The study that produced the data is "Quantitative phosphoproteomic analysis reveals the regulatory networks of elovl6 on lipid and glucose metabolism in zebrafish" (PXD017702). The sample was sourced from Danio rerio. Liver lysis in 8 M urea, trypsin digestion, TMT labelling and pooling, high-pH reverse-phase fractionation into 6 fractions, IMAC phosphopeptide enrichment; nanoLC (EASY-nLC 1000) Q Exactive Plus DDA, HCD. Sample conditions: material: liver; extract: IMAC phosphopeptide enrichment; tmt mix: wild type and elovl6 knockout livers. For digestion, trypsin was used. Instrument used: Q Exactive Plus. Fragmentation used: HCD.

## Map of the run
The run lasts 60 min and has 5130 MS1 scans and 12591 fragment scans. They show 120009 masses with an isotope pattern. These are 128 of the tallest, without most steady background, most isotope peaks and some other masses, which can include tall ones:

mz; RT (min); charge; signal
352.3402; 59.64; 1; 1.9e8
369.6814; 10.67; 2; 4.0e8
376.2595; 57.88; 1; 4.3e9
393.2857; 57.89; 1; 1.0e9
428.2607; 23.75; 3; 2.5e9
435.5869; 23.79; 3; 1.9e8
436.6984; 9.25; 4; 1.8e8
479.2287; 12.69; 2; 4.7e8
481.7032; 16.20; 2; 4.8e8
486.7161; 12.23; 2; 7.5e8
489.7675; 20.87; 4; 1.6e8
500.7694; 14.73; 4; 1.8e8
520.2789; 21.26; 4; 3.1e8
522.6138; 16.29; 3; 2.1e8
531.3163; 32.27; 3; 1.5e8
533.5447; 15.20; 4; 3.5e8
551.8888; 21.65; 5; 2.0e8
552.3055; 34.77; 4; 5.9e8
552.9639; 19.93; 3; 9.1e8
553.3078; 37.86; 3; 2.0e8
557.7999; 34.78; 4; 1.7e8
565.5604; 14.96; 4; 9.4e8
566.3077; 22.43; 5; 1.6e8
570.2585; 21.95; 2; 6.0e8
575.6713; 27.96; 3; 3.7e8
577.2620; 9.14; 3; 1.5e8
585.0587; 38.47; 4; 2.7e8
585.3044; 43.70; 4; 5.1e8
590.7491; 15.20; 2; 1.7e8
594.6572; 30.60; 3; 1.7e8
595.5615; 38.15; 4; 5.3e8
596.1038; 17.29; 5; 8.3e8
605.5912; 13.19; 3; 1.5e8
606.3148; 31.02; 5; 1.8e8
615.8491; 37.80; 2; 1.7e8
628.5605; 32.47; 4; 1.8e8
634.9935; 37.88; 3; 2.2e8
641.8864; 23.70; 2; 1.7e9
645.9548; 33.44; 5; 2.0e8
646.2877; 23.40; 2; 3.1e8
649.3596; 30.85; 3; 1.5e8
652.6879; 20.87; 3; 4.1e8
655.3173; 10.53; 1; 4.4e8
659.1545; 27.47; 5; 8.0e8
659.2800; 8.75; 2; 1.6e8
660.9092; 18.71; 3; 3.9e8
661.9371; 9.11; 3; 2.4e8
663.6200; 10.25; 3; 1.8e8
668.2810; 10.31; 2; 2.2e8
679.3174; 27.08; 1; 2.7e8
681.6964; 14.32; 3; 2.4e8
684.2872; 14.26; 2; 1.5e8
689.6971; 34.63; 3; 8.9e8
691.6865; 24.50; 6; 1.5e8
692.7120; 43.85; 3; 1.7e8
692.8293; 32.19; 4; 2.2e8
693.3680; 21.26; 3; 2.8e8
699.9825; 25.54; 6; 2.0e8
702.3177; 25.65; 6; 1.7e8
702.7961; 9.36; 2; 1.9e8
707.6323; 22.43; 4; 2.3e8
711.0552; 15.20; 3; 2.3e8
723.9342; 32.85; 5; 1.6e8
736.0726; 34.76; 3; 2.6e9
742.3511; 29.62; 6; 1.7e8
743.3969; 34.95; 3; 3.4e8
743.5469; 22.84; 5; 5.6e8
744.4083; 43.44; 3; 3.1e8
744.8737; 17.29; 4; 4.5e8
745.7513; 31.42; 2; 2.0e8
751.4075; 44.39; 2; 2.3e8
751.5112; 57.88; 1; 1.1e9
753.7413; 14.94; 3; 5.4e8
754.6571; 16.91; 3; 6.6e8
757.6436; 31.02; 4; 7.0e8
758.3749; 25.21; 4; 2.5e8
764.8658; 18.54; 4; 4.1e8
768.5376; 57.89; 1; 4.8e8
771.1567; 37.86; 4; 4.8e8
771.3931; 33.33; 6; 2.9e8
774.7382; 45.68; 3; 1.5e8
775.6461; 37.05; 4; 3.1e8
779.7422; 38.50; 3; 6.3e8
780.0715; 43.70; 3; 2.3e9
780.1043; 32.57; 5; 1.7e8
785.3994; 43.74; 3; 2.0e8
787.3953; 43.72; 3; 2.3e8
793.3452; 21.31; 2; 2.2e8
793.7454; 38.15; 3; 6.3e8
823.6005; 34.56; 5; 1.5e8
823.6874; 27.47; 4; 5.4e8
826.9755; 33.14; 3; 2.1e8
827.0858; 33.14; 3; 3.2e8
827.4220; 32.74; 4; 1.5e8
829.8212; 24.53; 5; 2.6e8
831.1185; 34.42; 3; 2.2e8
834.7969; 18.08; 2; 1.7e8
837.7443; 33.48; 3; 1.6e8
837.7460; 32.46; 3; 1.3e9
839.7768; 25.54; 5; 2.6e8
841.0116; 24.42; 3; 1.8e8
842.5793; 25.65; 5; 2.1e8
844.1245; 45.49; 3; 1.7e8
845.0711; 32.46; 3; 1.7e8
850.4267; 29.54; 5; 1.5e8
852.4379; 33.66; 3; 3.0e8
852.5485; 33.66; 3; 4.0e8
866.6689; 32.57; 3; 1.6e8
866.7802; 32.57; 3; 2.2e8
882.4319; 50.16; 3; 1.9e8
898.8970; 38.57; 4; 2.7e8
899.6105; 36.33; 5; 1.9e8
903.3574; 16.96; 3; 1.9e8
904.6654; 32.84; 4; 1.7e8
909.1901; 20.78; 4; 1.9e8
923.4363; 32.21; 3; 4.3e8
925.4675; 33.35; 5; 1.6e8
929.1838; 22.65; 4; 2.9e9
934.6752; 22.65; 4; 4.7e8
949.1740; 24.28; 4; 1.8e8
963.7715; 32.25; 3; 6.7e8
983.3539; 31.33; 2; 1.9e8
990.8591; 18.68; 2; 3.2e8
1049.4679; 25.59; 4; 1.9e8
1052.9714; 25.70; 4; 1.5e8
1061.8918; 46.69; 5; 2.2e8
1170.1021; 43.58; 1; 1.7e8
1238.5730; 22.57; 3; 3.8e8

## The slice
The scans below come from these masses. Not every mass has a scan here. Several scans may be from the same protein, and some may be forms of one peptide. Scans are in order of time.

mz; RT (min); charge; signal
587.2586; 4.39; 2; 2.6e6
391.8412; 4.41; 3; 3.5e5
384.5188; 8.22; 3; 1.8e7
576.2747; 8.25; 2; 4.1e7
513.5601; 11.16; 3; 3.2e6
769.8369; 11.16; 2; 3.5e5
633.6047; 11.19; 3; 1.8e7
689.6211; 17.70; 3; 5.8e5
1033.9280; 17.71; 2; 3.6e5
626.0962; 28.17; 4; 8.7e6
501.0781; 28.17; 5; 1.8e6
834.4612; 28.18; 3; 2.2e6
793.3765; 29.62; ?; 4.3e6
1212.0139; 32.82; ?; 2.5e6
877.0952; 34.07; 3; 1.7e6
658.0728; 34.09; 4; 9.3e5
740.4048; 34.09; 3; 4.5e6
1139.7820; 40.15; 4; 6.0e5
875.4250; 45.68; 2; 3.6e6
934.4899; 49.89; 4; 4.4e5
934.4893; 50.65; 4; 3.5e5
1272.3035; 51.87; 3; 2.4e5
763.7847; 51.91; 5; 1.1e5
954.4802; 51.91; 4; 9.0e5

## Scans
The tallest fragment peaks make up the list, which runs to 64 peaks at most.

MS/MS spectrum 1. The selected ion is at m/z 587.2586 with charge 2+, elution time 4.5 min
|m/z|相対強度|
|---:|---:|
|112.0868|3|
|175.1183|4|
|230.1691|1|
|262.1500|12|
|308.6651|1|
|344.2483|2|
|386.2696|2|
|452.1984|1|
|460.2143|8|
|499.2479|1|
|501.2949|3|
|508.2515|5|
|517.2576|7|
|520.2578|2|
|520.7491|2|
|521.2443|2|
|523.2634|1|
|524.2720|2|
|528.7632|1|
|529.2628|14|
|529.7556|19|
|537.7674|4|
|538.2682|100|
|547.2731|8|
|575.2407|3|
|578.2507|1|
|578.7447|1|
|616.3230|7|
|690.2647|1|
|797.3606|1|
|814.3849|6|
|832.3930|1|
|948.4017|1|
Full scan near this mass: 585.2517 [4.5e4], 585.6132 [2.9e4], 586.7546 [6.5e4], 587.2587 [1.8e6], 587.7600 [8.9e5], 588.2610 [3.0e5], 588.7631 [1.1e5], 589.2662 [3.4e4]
Call: (tmt)-RDDS(ph)ESR
Confidence: 85%
Runners-up: (tmt)-RDDSES(ph)R (15%)
The doubt is over which residue is modified.
From: M-phase phosphoprotein 8 (mphosph8, B0S768)
Peak assignments, assuming the first: 112.09 = R-NH3 immonium | 175.12 = y1+ | 230.17 = cleaved tag | 262.15 = y2+ | 386.27 = b1+ | 460.21 = y4-H3PO4+ | 501.29 = b2+ | 538.27 = precursor-H3PO4++ | 575.24 = y5-H3PO4+ | 578.25 = precursor-H2O++ | 578.74 = precursor-NH3++ | 616.32 = b3+ | 690.26 = y6-H3PO4+ | 814.38 = b5-H3PO4+

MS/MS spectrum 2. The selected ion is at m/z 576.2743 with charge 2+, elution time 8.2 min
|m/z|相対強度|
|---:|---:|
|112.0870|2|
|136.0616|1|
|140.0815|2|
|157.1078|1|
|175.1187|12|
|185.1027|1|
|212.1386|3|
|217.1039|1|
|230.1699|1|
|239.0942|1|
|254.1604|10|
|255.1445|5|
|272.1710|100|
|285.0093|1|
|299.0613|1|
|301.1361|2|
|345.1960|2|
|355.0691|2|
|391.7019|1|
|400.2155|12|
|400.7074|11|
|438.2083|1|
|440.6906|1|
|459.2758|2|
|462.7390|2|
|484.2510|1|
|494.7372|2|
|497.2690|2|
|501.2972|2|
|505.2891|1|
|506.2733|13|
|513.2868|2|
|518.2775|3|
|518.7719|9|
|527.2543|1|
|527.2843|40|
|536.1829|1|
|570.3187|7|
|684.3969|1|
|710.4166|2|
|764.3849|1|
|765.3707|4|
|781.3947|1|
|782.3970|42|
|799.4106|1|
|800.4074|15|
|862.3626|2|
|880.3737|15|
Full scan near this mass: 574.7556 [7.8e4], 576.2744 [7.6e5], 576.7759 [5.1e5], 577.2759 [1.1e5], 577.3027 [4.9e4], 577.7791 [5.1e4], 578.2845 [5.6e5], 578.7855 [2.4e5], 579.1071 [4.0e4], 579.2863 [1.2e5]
Call: (tmt)-DRS(ph)PDPR
Confidence: 98%
From: Tight junction protein ZO-2a isoform X1 (tjp2a, A0A8M3B637)
Peak assignments: 112.09 = R-NH3 immonium | 157.11 = y1-H2O+ | 175.12 = y1+ | 230.17 = cleaved tag | 254.16 = y2-H2O+ | 255.14 = y2-NH3+ | 272.17 = y2+ | 345.20 = b1+ | 391.70 = b5-H3PO4++ | 440.69 = b5++ | 484.25 = y4+ | 501.30 = b2+ | 527.28 = precursor-H3PO4++ | 536.18 = internal RS(ph)PD | 570.32 = b3-H3PO4+ | 782.40 = b5-H3PO4+ | 862.36 = b5-H2O+ | 880.37 = b5+

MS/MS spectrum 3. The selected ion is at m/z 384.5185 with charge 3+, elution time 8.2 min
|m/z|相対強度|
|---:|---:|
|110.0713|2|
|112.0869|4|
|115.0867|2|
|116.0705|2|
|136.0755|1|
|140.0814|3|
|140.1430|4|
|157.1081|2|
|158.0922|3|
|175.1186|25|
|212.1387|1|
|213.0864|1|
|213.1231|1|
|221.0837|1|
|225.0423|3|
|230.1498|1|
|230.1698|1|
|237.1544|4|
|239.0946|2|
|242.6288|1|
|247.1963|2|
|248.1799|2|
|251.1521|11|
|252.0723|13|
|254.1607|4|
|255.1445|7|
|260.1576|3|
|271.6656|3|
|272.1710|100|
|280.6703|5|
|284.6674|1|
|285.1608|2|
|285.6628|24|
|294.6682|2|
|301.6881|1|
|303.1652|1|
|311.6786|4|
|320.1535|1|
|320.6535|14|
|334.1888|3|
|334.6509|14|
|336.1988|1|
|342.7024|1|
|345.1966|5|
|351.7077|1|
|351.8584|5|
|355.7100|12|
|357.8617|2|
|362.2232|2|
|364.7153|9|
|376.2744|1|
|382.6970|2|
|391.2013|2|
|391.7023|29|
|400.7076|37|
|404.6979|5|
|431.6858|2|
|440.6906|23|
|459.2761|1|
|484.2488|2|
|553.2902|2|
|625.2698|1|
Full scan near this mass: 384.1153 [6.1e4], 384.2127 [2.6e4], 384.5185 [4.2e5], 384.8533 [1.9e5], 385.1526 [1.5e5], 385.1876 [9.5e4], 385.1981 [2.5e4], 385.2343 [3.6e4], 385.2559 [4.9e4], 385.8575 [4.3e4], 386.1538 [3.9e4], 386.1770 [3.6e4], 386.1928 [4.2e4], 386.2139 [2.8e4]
The same neutral mass as scan 2, at another charge and at about the same time. The peaks in common include that scan's b1+, b5++, y1+, y2+ and y4+.
Call: (tmt)-DRS(ph)PDPR
Confidence: 99%
From: Tight junction protein ZO-2a isoform X1 (tjp2a, A0A8M3B637)
Peak assignments: 112.09 = R-NH3 immonium | 157.11 = y1-H2O+ | 158.09 = y1-NH3+ | 175.12 = y1+ | 213.09 = internal PD | 230.17 = cleaved tag | 242.63 = y4++ | 251.15 = b2++ | 254.16 = y2-H2O+ | 255.14 = y2-NH3+ | 272.17 = y2+ | 285.66 = b3-H3PO4++ | 334.19 = b4-H3PO4++ | 334.65 = b3++ | 345.20 = b1+ | 351.86 = precursor-H3PO4+++ | 391.70 = b5-H3PO4++ | 431.69 = b5-H2O++ | 440.69 = b5++ | 484.25 = y4+

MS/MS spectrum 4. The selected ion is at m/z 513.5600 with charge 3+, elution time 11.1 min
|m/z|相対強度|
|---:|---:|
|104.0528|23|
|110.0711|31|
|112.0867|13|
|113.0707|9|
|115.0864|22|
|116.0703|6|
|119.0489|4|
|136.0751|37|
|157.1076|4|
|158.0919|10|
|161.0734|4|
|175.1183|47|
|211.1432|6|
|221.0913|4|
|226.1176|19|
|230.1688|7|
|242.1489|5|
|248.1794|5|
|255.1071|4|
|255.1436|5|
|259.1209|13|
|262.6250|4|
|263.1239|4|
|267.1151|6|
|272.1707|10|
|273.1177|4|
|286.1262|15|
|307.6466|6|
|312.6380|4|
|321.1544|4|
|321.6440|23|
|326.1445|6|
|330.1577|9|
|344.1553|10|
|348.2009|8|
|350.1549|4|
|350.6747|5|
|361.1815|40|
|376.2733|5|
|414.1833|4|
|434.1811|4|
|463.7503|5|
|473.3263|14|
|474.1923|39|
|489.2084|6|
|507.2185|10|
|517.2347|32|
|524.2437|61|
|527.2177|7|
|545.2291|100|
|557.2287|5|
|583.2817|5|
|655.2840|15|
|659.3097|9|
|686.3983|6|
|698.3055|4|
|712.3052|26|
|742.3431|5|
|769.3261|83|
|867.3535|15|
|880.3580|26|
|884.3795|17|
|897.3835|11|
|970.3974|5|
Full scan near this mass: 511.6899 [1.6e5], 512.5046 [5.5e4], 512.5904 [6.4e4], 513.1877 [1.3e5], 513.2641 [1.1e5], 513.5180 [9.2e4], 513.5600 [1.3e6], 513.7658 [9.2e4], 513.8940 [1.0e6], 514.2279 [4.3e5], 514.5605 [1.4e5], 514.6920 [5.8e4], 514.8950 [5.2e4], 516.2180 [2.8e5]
Call: SDRDAPQGGMYGER
Confidence: 99%
From: Catenin delta-1 isoform X3 (ctnnd1, A0AC58JST6)
Peak assignments: 104.05 = M immonium | 112.09 = R-NH3 immonium | 136.08 = Y immonium | 157.11 = y1-H2O+ | 158.09 = y1-NH3+ | 175.12 = y1+ | 221.09 = internal YG | 226.12 = internal PQ | 262.63 = y4++ | 273.12 = b5++ | 312.64 = b6-H2O++ | 321.64 = b6++ | 344.16 = y3-NH3+ | 361.18 = y3+ | 414.18 = b8++ | 434.18 = b9-NH3++ | 474.19 = b4+ | 489.21 = y9-NH3++ | 507.22 = y4-NH3+ | 517.23 = a5+ | 524.24 = y4+ | 527.22 = b5-H2O+ | 545.23 = b5+ | 655.28 = y5+ | 712.31 = y6+ | 769.33 = y7+ | 867.35 = b9-NH3+ | 880.36 = y8-NH3+ | 884.38 = b9+ | 897.38 = y8+

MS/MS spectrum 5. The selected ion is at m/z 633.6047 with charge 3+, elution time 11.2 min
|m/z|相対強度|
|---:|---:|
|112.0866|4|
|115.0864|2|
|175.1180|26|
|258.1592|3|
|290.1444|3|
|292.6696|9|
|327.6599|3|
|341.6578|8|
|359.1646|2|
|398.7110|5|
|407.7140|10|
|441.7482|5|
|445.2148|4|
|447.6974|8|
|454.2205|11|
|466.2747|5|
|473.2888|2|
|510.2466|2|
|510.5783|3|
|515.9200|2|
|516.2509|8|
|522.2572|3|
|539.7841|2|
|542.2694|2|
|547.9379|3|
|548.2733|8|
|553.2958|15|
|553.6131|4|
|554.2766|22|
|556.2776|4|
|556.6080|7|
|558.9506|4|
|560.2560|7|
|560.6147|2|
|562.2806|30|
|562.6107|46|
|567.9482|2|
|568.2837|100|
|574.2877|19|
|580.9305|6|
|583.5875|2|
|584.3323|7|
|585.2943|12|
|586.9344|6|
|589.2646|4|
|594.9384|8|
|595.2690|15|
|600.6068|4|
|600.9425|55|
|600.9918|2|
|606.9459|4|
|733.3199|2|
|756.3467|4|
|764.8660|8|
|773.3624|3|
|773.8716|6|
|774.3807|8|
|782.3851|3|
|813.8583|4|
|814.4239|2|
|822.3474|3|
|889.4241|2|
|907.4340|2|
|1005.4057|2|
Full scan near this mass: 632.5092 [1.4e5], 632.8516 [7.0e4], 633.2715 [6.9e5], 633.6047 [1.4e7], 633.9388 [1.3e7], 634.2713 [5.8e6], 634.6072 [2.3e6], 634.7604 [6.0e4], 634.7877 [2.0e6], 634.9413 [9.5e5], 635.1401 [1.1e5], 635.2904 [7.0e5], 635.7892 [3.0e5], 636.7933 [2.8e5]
Call: (tmt)-ERS(ph)PDTQYRS(ph)DR
Confidence: 60%
Runners-up: (tmt)-ERS(ph)PDT(ph)QYRSDR (35%)
The doubt is over which residue is modified.
From: Tight junction protein ZO-2a isoform X1 (tjp2a, A0A8M3B637)
Peak assignments, assuming the first: 112.09 = R-NH3 immonium | 175.12 = y1+ | 258.16 = b2++ | 290.14 = y2+ | 292.67 = b3-H3PO4++ | 341.66 = b3++ | 359.16 = y3-H3PO4+ | 398.71 = b5-H3PO4++ | 447.70 = b5++ | 454.22 = y7-H3PO4++ | 560.26 = y9-H3PO4++ | 584.33 = b3-H3PO4+ | 600.94 = precursor-H3PO4+++ | 756.35 = b10-H3PO4++ | 813.86 = b11-H3PO4++ | 907.43 = y7-H3PO4+ | 1005.41 = y7+

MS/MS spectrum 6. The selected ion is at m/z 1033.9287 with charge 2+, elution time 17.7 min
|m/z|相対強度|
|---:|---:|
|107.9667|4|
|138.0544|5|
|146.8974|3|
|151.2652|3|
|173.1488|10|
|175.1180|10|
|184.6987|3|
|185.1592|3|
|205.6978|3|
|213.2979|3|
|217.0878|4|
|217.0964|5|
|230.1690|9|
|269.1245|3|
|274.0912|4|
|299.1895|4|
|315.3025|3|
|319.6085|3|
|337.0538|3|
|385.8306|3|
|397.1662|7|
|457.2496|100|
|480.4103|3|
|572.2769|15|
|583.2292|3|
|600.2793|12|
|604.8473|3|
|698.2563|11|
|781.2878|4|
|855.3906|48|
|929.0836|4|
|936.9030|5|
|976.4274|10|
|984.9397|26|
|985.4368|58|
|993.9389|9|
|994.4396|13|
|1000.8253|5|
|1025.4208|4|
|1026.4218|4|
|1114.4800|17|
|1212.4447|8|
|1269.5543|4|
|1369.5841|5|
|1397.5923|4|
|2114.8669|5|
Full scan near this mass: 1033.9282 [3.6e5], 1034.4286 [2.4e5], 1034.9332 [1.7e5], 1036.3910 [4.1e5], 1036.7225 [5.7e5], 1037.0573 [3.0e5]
Call: (tmt)-S(ph)ADDTPSNDPADDPANR
Confidence: 90%
From: Tight junction protein ZO-2a isoform X1 (tjp2a, A0A8M3B637)
Peak assignments: 175.12 = y1+ | 230.17 = cleaved tag | 397.17 = b1+ | 457.25 = y4+ | 572.28 = y5+ | 583.23 = b3+ | 600.28 = b4-H3PO4+ | 698.26 = b4+ | 781.29 = b5-H2O+ | 855.39 = y8+ | 984.94 = precursor-H3PO4++ | 985.44 = precursor-H3PO4++ isotope | 1114.48 = b9-H3PO4+ | 1212.44 = b9+ | 1369.58 = y13+ | 1397.59 = b12-H3PO4+

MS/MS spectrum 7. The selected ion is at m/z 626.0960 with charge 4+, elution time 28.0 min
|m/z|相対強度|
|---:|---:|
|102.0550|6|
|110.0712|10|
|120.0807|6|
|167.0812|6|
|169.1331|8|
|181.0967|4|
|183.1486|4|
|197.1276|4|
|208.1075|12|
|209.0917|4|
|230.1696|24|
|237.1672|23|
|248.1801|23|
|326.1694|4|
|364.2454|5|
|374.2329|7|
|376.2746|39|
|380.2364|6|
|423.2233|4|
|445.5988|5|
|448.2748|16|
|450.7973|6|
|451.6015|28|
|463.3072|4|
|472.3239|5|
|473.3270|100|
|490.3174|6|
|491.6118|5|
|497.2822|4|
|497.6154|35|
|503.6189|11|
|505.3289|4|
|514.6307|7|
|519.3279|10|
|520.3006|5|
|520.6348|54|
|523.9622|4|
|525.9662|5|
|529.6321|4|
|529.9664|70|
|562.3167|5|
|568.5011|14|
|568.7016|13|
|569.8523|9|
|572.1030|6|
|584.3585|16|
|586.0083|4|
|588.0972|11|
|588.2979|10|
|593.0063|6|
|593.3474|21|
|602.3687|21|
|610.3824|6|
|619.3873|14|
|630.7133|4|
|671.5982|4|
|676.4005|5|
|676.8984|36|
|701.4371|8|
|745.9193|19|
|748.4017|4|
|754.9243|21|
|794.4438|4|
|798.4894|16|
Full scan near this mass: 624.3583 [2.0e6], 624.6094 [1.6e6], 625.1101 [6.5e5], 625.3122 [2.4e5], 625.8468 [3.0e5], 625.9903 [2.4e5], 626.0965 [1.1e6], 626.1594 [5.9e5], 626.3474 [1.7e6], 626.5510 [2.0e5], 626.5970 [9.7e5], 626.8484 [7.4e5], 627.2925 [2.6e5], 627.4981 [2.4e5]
Call: (tmt)-AK(tmt)EIHTVDSS(ph)PPVEPK(tmt)
Confidence: 80%
Runners-up: (tmt)-AK(tmt)EIHTVDS(ph)SPPVEPK(tmt) (15%)
The doubt is over which residue is modified.
From: FinTRIM family, member 82 (ftr82, Q08CC1)
Peak assignments, assuming the first: 102.06 = E immonium | 110.07 = H immonium | 169.13 = internal PV-CO | 197.13 = internal PV | 230.17 = cleaved tag | 237.17 = y2++ | 326.17 = internal PVE | 376.27 = y1+ | 380.24 = b6+++ | 423.22 = internal PPVE | 448.27 = y6++ | 450.80 = b4++ | 451.60 = b8+++ | 473.33 = y2+ | 519.33 = b5++ | 569.85 = b6++ | 584.36 = y3-H2O+ | 602.37 = y3+ | 610.38 = b7-H2O++ | 619.39 = b7++ | 676.90 = b8++ | 701.44 = y4+ | 754.92 = b10-H3PO4++ | 798.49 = y5+

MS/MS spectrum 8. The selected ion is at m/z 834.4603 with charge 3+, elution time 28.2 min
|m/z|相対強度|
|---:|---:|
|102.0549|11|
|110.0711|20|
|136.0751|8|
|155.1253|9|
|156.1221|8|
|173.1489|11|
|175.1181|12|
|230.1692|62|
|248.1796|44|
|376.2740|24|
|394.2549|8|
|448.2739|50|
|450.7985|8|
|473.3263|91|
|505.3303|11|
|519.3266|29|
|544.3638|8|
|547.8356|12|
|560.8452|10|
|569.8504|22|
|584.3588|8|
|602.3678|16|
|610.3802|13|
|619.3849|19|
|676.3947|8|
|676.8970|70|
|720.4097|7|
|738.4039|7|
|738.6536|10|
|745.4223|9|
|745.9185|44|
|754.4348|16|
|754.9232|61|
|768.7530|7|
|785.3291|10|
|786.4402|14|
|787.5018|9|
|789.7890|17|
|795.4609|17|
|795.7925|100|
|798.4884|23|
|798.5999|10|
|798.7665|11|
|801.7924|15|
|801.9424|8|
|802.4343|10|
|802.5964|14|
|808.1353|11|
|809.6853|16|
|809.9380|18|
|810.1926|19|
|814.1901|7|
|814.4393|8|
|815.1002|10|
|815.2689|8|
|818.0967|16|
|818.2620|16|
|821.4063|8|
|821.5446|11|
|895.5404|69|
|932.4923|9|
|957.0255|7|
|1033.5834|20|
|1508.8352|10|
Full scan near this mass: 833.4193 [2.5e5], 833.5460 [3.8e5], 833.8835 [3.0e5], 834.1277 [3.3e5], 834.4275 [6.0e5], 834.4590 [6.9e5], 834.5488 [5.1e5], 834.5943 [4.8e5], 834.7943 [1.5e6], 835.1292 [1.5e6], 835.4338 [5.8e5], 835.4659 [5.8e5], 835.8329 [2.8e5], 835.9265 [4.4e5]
Call: (tmt)-AK(tmt)EIHTVDSS(ph)PPVEPK(tmt)
Confidence: 98%
From: FinTRIM family, member 82 (ftr82, Q08CC1)
Peak assignments: 102.05 = E immonium | 110.07 = H immonium | 230.17 = cleaved tag | 376.27 = y1+ | 394.25 = b3++ | 448.27 = y6++ | 450.80 = b4++ | 473.33 = y2+ | 519.33 = b5++ | 560.85 = b6-H2O++ | 569.85 = b6++ | 584.36 = y3-H2O+ | 602.37 = y3+ | 610.38 = b7-H2O++ | 619.38 = b7++ | 676.90 = b8++ | 720.41 = b9++ | 754.92 = b10-H3PO4++ | 787.50 = b3+ | 798.49 = y5+ | 801.79 = precursor-H3PO4+++ | 895.54 = y6+ | 1508.84 = b10-H3PO4+

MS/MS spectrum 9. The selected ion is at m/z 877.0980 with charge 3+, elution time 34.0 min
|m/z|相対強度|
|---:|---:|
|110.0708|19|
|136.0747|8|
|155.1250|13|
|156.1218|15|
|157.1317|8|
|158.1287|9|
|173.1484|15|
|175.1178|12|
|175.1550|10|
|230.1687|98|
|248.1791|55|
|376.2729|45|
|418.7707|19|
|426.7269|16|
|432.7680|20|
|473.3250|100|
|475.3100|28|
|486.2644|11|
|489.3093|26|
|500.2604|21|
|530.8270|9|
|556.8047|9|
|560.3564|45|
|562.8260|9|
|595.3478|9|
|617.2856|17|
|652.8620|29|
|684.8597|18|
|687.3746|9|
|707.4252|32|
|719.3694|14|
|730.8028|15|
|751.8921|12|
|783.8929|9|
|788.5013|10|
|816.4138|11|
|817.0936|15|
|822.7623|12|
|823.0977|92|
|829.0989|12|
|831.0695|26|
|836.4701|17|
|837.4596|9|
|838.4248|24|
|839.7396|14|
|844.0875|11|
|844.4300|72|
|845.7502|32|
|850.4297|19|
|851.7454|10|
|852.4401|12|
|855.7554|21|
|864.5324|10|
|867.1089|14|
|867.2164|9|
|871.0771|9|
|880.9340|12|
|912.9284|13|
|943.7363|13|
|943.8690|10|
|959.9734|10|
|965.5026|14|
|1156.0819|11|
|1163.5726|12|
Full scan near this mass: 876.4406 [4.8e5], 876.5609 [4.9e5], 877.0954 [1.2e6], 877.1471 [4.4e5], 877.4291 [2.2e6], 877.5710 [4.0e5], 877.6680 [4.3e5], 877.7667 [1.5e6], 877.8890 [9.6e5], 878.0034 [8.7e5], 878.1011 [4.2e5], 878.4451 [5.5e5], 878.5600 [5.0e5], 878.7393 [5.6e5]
Call: (tmt)-K(tmt)NYIM(ox)EDS(ph)EEEFSPK(tmt)
Confidence: 99%
From: Bromodomain and WD repeat-containing protein 3 (brwd1, A0A8M1QKF7)
Peak assignments: 136.07 = Y immonium | 230.17 = cleaved tag | 376.27 = y1+ | 432.77 = b3++ | 473.33 = y2+ | 489.31 = b4++ | 560.36 = y3+ | 562.83 = b5++ | 684.86 = b7++ | 707.43 = y4+ | 719.37 = b8-H3PO4++ | 783.89 = b9-H3PO4++ | 836.47 = y5+ | 844.43 = precursor-H3PO4+++ | 855.76 = precursor-CH4SO+++ | 864.53 = b3+ | 871.08 = precursor-H2O+++ | 912.93 = b11-H3PO4++ | 965.50 = y6+ | 1163.57 = y8-H3PO4+

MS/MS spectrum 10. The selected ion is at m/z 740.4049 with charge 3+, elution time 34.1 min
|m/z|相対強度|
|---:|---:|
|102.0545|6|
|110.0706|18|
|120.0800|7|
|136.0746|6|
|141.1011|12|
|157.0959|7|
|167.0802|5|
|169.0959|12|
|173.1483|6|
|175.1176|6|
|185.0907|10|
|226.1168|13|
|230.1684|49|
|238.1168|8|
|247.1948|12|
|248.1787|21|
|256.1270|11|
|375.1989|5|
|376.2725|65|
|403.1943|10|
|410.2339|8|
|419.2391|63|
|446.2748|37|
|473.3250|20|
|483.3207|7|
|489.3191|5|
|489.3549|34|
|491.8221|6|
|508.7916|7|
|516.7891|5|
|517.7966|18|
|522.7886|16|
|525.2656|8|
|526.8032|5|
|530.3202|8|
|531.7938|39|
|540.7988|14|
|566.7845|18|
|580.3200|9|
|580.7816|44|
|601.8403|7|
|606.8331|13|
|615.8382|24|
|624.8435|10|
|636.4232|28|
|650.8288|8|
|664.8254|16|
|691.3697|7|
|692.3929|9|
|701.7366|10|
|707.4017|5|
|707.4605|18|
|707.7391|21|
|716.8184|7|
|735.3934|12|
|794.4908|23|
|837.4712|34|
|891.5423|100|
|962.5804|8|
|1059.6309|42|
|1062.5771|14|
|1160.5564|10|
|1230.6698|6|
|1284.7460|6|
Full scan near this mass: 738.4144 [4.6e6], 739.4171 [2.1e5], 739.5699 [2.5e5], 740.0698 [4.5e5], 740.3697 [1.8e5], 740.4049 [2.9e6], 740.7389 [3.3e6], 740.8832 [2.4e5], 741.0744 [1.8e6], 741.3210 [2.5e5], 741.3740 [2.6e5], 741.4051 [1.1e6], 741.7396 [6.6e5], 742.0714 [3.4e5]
Call: no confident match

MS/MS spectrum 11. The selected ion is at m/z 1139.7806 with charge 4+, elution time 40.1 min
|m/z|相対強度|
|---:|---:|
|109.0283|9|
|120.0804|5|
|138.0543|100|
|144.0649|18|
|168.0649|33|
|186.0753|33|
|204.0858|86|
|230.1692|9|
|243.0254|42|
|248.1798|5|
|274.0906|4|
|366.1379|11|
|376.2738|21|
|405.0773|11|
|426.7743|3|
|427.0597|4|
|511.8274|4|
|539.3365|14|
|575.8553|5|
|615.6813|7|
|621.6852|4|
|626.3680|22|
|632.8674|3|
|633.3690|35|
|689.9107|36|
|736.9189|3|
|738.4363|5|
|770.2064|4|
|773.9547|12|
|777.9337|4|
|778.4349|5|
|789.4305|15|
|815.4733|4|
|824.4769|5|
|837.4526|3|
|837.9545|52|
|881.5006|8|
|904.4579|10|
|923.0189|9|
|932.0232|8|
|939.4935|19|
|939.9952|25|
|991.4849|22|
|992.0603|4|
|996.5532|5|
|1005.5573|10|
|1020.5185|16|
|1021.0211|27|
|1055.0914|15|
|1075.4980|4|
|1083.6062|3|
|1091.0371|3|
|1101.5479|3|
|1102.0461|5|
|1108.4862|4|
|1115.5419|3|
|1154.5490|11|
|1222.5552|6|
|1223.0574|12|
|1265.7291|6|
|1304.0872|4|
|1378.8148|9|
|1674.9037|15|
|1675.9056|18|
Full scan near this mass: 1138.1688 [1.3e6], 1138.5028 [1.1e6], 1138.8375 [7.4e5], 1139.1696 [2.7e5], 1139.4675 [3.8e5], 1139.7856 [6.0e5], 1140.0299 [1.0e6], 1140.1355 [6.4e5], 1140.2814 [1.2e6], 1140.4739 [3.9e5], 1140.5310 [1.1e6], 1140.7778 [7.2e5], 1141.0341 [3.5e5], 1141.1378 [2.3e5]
Call: (tmt)-K(tmt)HQAVQDLPATNTFVGTGDNNS(ph)TGS(ph)DQYSDYSYK(tmt)
Confidence: 35%
Runners-up: (tmt)-K(tmt)HQAVQDLPATNTFVGTGDNNST(ph)GS(ph)DQYSDYSYK(tmt) (15%); (tmt)-K(tmt)HQAVQDLPATNTFVGT(ph)GDNNS(ph)TGSDQYSDYSYK(tmt) (15%); (tmt)-K(tmt)HQAVQDLPATNTFVGTGDNNS(ph)T(ph)GSDQYSDYSYK(tmt) (15%); another sequence or form (20%)
The doubt is over which residue is modified.
From: Protocadherin-1 isoform X1 (pcdh1b, A0AC58H8A1), if the peptide is right
Peak assignments, assuming the first: 120.08 = F immonium | 230.17 = cleaved tag | 376.27 = y1+ | 426.77 = b3++ | 511.83 = b5++ | 539.34 = y2+ | 575.86 = b6++ | 621.69 = b13+++ | 626.37 = y3+ | 633.37 = b7++ | 689.91 = b8++ | 738.44 = b9++ | 773.95 = b10++ | 789.43 = y4+ | 815.47 = b11-H2O++ | 824.48 = b11++ | 881.50 = b12++ | 904.46 = y5+ | 923.02 = b13-H2O++ | 932.02 = b13++ | 991.48 = y6+ | 996.55 = b14-H2O++ | 1005.56 = b14++ | 1055.09 = b15++ | 1083.61 = b16++ | 1154.55 = y7+ | 1265.73 = b7+ | 1378.81 = b8+

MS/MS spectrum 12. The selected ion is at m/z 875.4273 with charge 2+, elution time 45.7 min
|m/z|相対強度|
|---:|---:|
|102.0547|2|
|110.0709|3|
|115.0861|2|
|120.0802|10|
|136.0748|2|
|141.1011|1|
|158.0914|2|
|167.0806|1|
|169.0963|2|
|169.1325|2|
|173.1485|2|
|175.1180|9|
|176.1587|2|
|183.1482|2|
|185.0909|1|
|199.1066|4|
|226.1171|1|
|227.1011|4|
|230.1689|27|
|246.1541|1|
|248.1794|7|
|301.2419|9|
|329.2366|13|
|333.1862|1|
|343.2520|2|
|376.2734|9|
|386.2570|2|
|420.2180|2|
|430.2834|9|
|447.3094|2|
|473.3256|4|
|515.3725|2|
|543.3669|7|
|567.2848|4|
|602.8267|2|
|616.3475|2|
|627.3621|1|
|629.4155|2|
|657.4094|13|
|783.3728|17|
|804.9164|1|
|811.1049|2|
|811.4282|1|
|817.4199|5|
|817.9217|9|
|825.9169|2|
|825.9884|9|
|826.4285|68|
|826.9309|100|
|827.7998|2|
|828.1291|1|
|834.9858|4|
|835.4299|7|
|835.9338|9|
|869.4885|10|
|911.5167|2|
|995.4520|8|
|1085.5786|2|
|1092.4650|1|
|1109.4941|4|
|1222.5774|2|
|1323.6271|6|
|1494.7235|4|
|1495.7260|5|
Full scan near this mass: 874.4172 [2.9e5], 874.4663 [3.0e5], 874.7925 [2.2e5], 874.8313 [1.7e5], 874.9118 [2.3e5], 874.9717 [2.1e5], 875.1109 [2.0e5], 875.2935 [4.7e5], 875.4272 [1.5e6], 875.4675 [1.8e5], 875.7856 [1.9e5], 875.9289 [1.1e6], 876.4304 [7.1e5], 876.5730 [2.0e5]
Call: (tmt)-VTLNPDFS(ph)FSSAR
Confidence: 99%
From: FinTRIM family, member 82 (ftr82, Q08CC1)
Peak assignments: 120.08 = F immonium | 158.09 = y1-NH3+ | 175.12 = y1+ | 230.17 = cleaved tag | 246.15 = y2+ | 301.24 = a1+ | 329.24 = b1+ | 333.19 = y3+ | 420.22 = y4+ | 430.28 = b2+ | 515.37 = a3+ | 543.37 = b3+ | 567.28 = y5+ | 629.42 = a4+ | 657.41 = b4+ | 783.37 = y7-H3PO4+ | 826.43 = precursor-H3PO4++ | 826.93 = precursor-H3PO4++ isotope | 869.49 = b6+ | 995.45 = y9-H3PO4+ | 1085.58 = b8-H3PO4+ | 1109.49 = y10-H3PO4+ | 1222.58 = y11-H3PO4+ | 1323.63 = y12-H3PO4+

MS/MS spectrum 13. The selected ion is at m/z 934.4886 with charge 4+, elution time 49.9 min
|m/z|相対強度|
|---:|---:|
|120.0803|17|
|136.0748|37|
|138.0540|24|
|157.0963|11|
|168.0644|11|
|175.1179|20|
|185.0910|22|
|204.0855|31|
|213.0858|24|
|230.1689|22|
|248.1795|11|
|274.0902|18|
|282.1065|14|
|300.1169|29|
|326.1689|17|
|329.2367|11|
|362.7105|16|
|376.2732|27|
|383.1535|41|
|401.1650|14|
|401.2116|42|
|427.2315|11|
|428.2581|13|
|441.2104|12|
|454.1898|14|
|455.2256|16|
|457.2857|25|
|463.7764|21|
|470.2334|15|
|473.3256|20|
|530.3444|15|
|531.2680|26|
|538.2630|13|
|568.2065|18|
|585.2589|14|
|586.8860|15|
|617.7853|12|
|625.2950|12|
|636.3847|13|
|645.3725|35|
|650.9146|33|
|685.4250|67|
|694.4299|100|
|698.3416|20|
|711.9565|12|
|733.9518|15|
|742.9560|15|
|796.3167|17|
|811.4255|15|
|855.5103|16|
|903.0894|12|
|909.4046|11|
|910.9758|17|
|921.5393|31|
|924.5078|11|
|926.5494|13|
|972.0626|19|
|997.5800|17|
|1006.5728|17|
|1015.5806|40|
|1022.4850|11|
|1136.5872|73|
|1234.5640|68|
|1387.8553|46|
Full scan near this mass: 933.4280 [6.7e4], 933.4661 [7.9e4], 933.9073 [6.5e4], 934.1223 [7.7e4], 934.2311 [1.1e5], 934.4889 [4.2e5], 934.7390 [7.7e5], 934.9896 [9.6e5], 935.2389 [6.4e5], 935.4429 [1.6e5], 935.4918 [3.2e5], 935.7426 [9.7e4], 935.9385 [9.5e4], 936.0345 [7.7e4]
Call: (tmt)-VGPRPPLILQSPPPYTSPSDTAPDLLLDS(ph)PER
Confidence: 99%
From: Nipped-B-like protein B (nipblb, F1QBY1)
Peak assignments: 136.07 = Y immonium | 157.10 = internal SP-CO | 175.12 = y1+ | 185.09 = internal SP | 213.09 = internal PD | 230.17 = cleaved tag | 282.11 = internal PSD-H2O | 300.12 = internal PSD | 326.17 = internal PDL | 329.24 = b1+ | 401.17 = internal PSDT | 401.21 = y3+ | 455.23 = internal PPPY | 470.23 = y4-H3PO4+ | 530.34 = b8++ | 568.21 = y4+ | 585.26 = y5-H3PO4+ | 586.89 = b9++ | 617.79 = y10++ | 650.91 = b10++ | 685.43 = b11-H2O++ | 694.43 = b11++ | 698.34 = y6-H3PO4+ | 733.95 = b12-H2O++ | 742.96 = b12++ | 796.32 = y6+ | 811.43 = y7-H3PO4+ | 909.40 = y7+ | 921.54 = b15++ | 924.51 = y8-H3PO4+ | 972.06 = b16++ | 1006.57 = b17-H2O++ | 1015.58 = b17++ | 1022.49 = y8+ | 1136.59 = y10-H3PO4+ | 1234.56 = y10+ | 1387.86 = b11+

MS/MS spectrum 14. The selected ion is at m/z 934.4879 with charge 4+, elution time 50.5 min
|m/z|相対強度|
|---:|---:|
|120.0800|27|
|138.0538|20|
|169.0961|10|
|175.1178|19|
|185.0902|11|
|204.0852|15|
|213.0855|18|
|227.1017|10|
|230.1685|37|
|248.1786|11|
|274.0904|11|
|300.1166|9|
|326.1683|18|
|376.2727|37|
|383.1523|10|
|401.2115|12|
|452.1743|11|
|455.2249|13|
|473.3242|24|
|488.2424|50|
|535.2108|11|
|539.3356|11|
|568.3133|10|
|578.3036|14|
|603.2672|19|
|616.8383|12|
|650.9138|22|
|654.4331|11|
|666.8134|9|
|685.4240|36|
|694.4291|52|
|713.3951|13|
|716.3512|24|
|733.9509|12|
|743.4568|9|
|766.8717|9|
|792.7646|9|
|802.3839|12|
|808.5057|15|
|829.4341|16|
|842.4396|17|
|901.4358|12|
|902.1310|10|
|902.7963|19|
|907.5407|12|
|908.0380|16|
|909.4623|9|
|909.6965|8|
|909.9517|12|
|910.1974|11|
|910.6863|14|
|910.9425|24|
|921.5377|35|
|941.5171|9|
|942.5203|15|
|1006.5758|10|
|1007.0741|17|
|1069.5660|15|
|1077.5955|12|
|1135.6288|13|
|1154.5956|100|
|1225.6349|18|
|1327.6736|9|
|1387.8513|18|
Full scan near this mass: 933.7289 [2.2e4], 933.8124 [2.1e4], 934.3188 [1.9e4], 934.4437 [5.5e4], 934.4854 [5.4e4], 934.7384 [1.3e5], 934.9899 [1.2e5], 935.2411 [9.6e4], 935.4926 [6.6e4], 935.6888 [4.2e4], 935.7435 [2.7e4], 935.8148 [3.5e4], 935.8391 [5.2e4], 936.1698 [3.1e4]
Same precursor as scan 13. A modification may sit on another residue here, which would move the fragments between the two sites. Recurring here: that scan's b10++, b11+, b11++, b15++, y1+ and y3+.
Call: (tmt)-VGPRPPLILQSPPPYTS(ph)PSDTAPDLLLDSPER
Confidence: 65%
Runners-up: (tmt)-VGPRPPLILQSPPPYT(ph)SPSDTAPDLLLDSPER (10%); (tmt)-VGPRPPLILQSPPPYTSPS(ph)DTAPDLLLDSPER (5%); another sequence or form (20%)
The doubt is over which residue is modified.
From: Nipped-B-like protein B (nipblb, F1QBY1), if the peptide is right
Peak assignments, assuming the first: 169.10 = internal AP | 175.12 = y1+ | 185.09 = internal SP | 213.09 = internal PD | 227.10 = internal PE | 230.17 = cleaved tag | 300.12 = internal PSD | 326.17 = internal PDL | 401.21 = y3+ | 455.22 = internal PPPY | 488.24 = y4+ | 603.27 = y5+ | 650.91 = b10++ | 685.42 = b11-H2O++ | 694.43 = b11++ | 716.35 = y6+ | 733.95 = b12-H2O++ | 829.43 = y7+ | 921.54 = b15++ | 942.52 = y8+ | 1006.58 = b17-H3PO4++ | 1007.07 = b17-H3PO4++ isotope | 1154.60 = y10+ | 1225.63 = y11+ | 1387.85 = b11+

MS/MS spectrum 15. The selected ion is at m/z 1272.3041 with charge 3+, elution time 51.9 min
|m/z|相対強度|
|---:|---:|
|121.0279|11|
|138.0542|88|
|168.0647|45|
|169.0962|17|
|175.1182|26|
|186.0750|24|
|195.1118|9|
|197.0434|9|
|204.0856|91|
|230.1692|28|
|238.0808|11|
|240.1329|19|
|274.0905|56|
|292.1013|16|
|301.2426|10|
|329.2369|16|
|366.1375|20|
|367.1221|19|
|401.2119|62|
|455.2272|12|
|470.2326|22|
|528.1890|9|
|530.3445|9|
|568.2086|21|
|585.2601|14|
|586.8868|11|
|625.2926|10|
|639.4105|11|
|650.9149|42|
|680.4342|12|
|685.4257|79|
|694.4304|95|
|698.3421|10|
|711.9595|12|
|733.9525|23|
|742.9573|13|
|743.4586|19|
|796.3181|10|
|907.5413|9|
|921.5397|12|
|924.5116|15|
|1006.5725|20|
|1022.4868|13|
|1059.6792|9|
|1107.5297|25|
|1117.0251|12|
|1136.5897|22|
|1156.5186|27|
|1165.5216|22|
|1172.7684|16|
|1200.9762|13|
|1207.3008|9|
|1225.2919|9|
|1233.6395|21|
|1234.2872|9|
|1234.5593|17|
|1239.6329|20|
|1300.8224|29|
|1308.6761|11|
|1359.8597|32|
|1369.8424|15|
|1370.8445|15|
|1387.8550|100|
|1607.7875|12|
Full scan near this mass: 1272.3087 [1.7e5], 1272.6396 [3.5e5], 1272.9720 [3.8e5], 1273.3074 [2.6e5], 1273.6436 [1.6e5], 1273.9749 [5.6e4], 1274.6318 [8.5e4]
Compared with scan 13, this peptide measures about 79.97 Da heavier. Recurring here: that scan's b12++, b15++, y1+, y3+, y4+, y6+, y8+ and y10+.
Call: (tmt)-VGPRPPLILQSPPPYTS(ph)PSDTAPDLLLDS(ph)PER
Confidence: 95%
From: Nipped-B-like protein B (nipblb, F1QBY1)
Peak assignments: 169.10 = internal AP | 175.12 = y1+ | 195.11 = internal PP | 230.17 = cleaved tag | 301.24 = a1+ | 329.24 = b1+ | 401.21 = y3+ | 455.23 = internal PPPY | 470.23 = y4-H3PO4+ | 530.34 = b8++ | 568.21 = y4+ | 585.26 = y5-H3PO4+ | 586.89 = b9++ | 639.41 = b4+ | 650.91 = b10++ | 685.43 = b11-H2O++ | 694.43 = b11++ | 698.34 = y6-H3PO4+ | 733.95 = b12-H2O++ | 742.96 = b12++ | 743.46 = b12++ isotope | 796.32 = y6+ | 921.54 = b15++ | 924.51 = y8-H3PO4+ | 1006.57 = b17-H3PO4++ | 1022.49 = y8+ | 1059.68 = b8+ | 1136.59 = y10-H3PO4+ | 1165.52 = y21-H3PO4++ | 1172.77 = b9+ | 1234.56 = y10+ | 1239.63 = precursor-H3PO4+++ | 1300.82 = b10+ | 1308.68 = y12-H3PO4+ | 1359.86 = a11+ | 1369.84 = b11-H2O+ | 1370.84 = b11-H2O+ isotope | 1387.86 = b11+ | 1607.79 = y15-H3PO4+

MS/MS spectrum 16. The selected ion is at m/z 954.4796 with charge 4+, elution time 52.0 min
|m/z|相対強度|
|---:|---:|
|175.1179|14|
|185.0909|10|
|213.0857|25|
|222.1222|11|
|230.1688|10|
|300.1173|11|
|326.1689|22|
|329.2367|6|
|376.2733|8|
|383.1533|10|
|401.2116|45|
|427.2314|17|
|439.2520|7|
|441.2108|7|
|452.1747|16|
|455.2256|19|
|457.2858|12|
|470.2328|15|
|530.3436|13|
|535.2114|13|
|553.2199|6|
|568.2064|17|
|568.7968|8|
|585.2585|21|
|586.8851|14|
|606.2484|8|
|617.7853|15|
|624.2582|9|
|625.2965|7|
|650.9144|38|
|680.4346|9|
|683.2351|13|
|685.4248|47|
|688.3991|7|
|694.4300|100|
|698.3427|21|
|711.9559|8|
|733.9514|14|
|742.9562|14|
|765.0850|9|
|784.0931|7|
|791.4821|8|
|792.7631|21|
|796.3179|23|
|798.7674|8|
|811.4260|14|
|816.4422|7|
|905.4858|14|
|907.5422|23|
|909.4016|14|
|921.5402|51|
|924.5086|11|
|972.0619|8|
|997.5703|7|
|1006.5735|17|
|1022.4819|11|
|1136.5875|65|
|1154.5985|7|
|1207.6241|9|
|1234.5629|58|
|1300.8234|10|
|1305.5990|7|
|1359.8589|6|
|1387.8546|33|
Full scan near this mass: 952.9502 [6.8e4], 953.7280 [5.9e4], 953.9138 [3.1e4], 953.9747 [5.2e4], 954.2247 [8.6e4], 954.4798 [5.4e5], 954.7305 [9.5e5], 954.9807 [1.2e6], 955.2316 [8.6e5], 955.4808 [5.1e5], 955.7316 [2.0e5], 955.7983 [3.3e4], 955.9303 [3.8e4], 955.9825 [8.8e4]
The same neutral mass as scan 15, at another charge and at about the same time. Shared peaks include scan 15's b12++, b15++, y1+, y3+, y4+, y6+, y8+ and y10+.
Call: (tmt)-VGPRPPLILQSPPPYTS(ph)PSDTAPDLLLDS(ph)PER
Confidence: 80%
Runners-up: (tmt)-VGPRPPLILQSPPPYTSPS(ph)DTAPDLLLDS(ph)PER (10%)
The doubt is over which residue is modified.
From: Nipped-B-like protein B (nipblb, F1QBY1)
Peak assignments, assuming the first: 175.12 = y1+ | 185.09 = internal SP | 213.09 = internal PD | 230.17 = cleaved tag | 300.12 = internal PSD | 326.17 = internal PDL | 329.24 = b1+ | 401.21 = y3+ | 439.25 = internal PDLL | 455.23 = internal PPPY | 470.23 = y4-H3PO4+ | 530.34 = b8++ | 568.21 = y4+ | 568.80 = y10-H3PO4++ | 585.26 = y5-H3PO4+ | 586.89 = b9++ | 617.79 = y10++ | 650.91 = b10++ | 683.24 = y5+ | 685.42 = b11-H2O++ | 694.43 = b11++ | 698.34 = y6-H3PO4+ | 733.95 = b12-H2O++ | 742.96 = b12++ | 791.48 = b13++ | 796.32 = y6+ | 811.43 = y7-H3PO4+ | 909.40 = y7+ | 921.54 = b15++ | 924.51 = y8-H3PO4+ | 972.06 = b16++ | 1006.57 = b17-H3PO4++ | 1022.48 = y8+ | 1136.59 = y10-H3PO4+ | 1207.62 = y11-H3PO4+ | 1234.56 = y10+ | 1300.82 = b10+ | 1305.60 = y11+ | 1359.86 = a11+ | 1387.85 = b11+

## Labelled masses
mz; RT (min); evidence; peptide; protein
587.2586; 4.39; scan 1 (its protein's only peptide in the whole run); (tmt)-RDDS(ph)ESR (site uncertain); mphosph8 (rests on one peptide)
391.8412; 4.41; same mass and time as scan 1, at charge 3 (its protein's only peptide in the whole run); (tmt)-RDDS(ph)ESR (site uncertain); mphosph8 (rests on one peptide)
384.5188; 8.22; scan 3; (tmt)-DRS(ph)PDPR; tjp2a
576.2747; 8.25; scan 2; (tmt)-DRS(ph)PDPR; tjp2a
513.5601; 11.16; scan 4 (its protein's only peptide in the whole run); SDRDAPQGGMYGER; ctnnd1 (rests on one peptide)
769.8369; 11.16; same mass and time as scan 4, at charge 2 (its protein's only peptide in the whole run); SDRDAPQGGMYGER; ctnnd1 (rests on one peptide)
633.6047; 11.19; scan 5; (tmt)-ERS(ph)PDTQYRS(ph)DR (site uncertain); tjp2a
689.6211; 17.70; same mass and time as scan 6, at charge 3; (tmt)-S(ph)ADDTPSNDPADDPANR; tjp2a
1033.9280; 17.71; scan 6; (tmt)-S(ph)ADDTPSNDPADDPANR; tjp2a
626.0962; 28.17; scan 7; (tmt)-AK(tmt)EIHTVDSS(ph)PPVEPK(tmt) (site uncertain); ftr82
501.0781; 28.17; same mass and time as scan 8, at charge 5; (tmt)-AK(tmt)EIHTVDSS(ph)PPVEPK(tmt); ftr82
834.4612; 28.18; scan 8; (tmt)-AK(tmt)EIHTVDSS(ph)PPVEPK(tmt); ftr82
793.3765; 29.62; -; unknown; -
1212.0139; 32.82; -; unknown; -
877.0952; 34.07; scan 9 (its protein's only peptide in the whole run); (tmt)-K(tmt)NYIM(ox)EDS(ph)EEEFSPK(tmt); brwd1 (rests on one peptide)
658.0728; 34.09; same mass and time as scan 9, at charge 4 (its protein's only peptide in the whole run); (tmt)-K(tmt)NYIM(ox)EDS(ph)EEEFSPK(tmt); brwd1 (rests on one peptide)
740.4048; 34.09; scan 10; unknown; -
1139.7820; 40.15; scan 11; (tmt)-K(tmt)HQAVQDLPATNTFVGTGDNNS(ph)TGS(ph)DQYSDYSYK(tmt) (only a guess); pcdh1b, if the peptide is right
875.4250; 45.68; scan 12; (tmt)-VTLNPDFS(ph)FSSAR; ftr82
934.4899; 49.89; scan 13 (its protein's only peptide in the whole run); (tmt)-VGPRPPLILQSPPPYTSPSDTAPDLLLDS(ph)PER; nipblb (rests on one peptide)
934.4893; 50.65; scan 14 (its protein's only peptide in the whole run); (tmt)-VGPRPPLILQSPPPYTS(ph)PSDTAPDLLLDSPER (uncertain); nipblb, if the peptide is right (rests on one peptide)
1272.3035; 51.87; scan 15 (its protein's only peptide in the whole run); (tmt)-VGPRPPLILQSPPPYTS(ph)PSDTAPDLLLDS(ph)PER; nipblb (rests on one peptide)
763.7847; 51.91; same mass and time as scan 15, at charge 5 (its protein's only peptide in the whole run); (tmt)-VGPRPPLILQSPPPYTS(ph)PSDTAPDLLLDS(ph)PER; nipblb (rests on one peptide)
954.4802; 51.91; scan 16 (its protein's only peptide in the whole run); (tmt)-VGPRPPLILQSPPPYTS(ph)PSDTAPDLLLDS(ph)PER (site uncertain); nipblb (rests on one peptide)

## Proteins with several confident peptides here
- Scans 2, 3, 5 and 6: 3 peptides of Tight junction protein ZO-2a isoform X1 (tjp2a, A0A8M3B637). These scans cover residues 289-295, 323-334 and 1150-1166 of its 1280 residues.
- Scans 7, 8 and 12: 2 peptides of FinTRIM family, member 82 (ftr82, Q08CC1). These scans cover residues 322-334 and 378-393 of its 573 residues.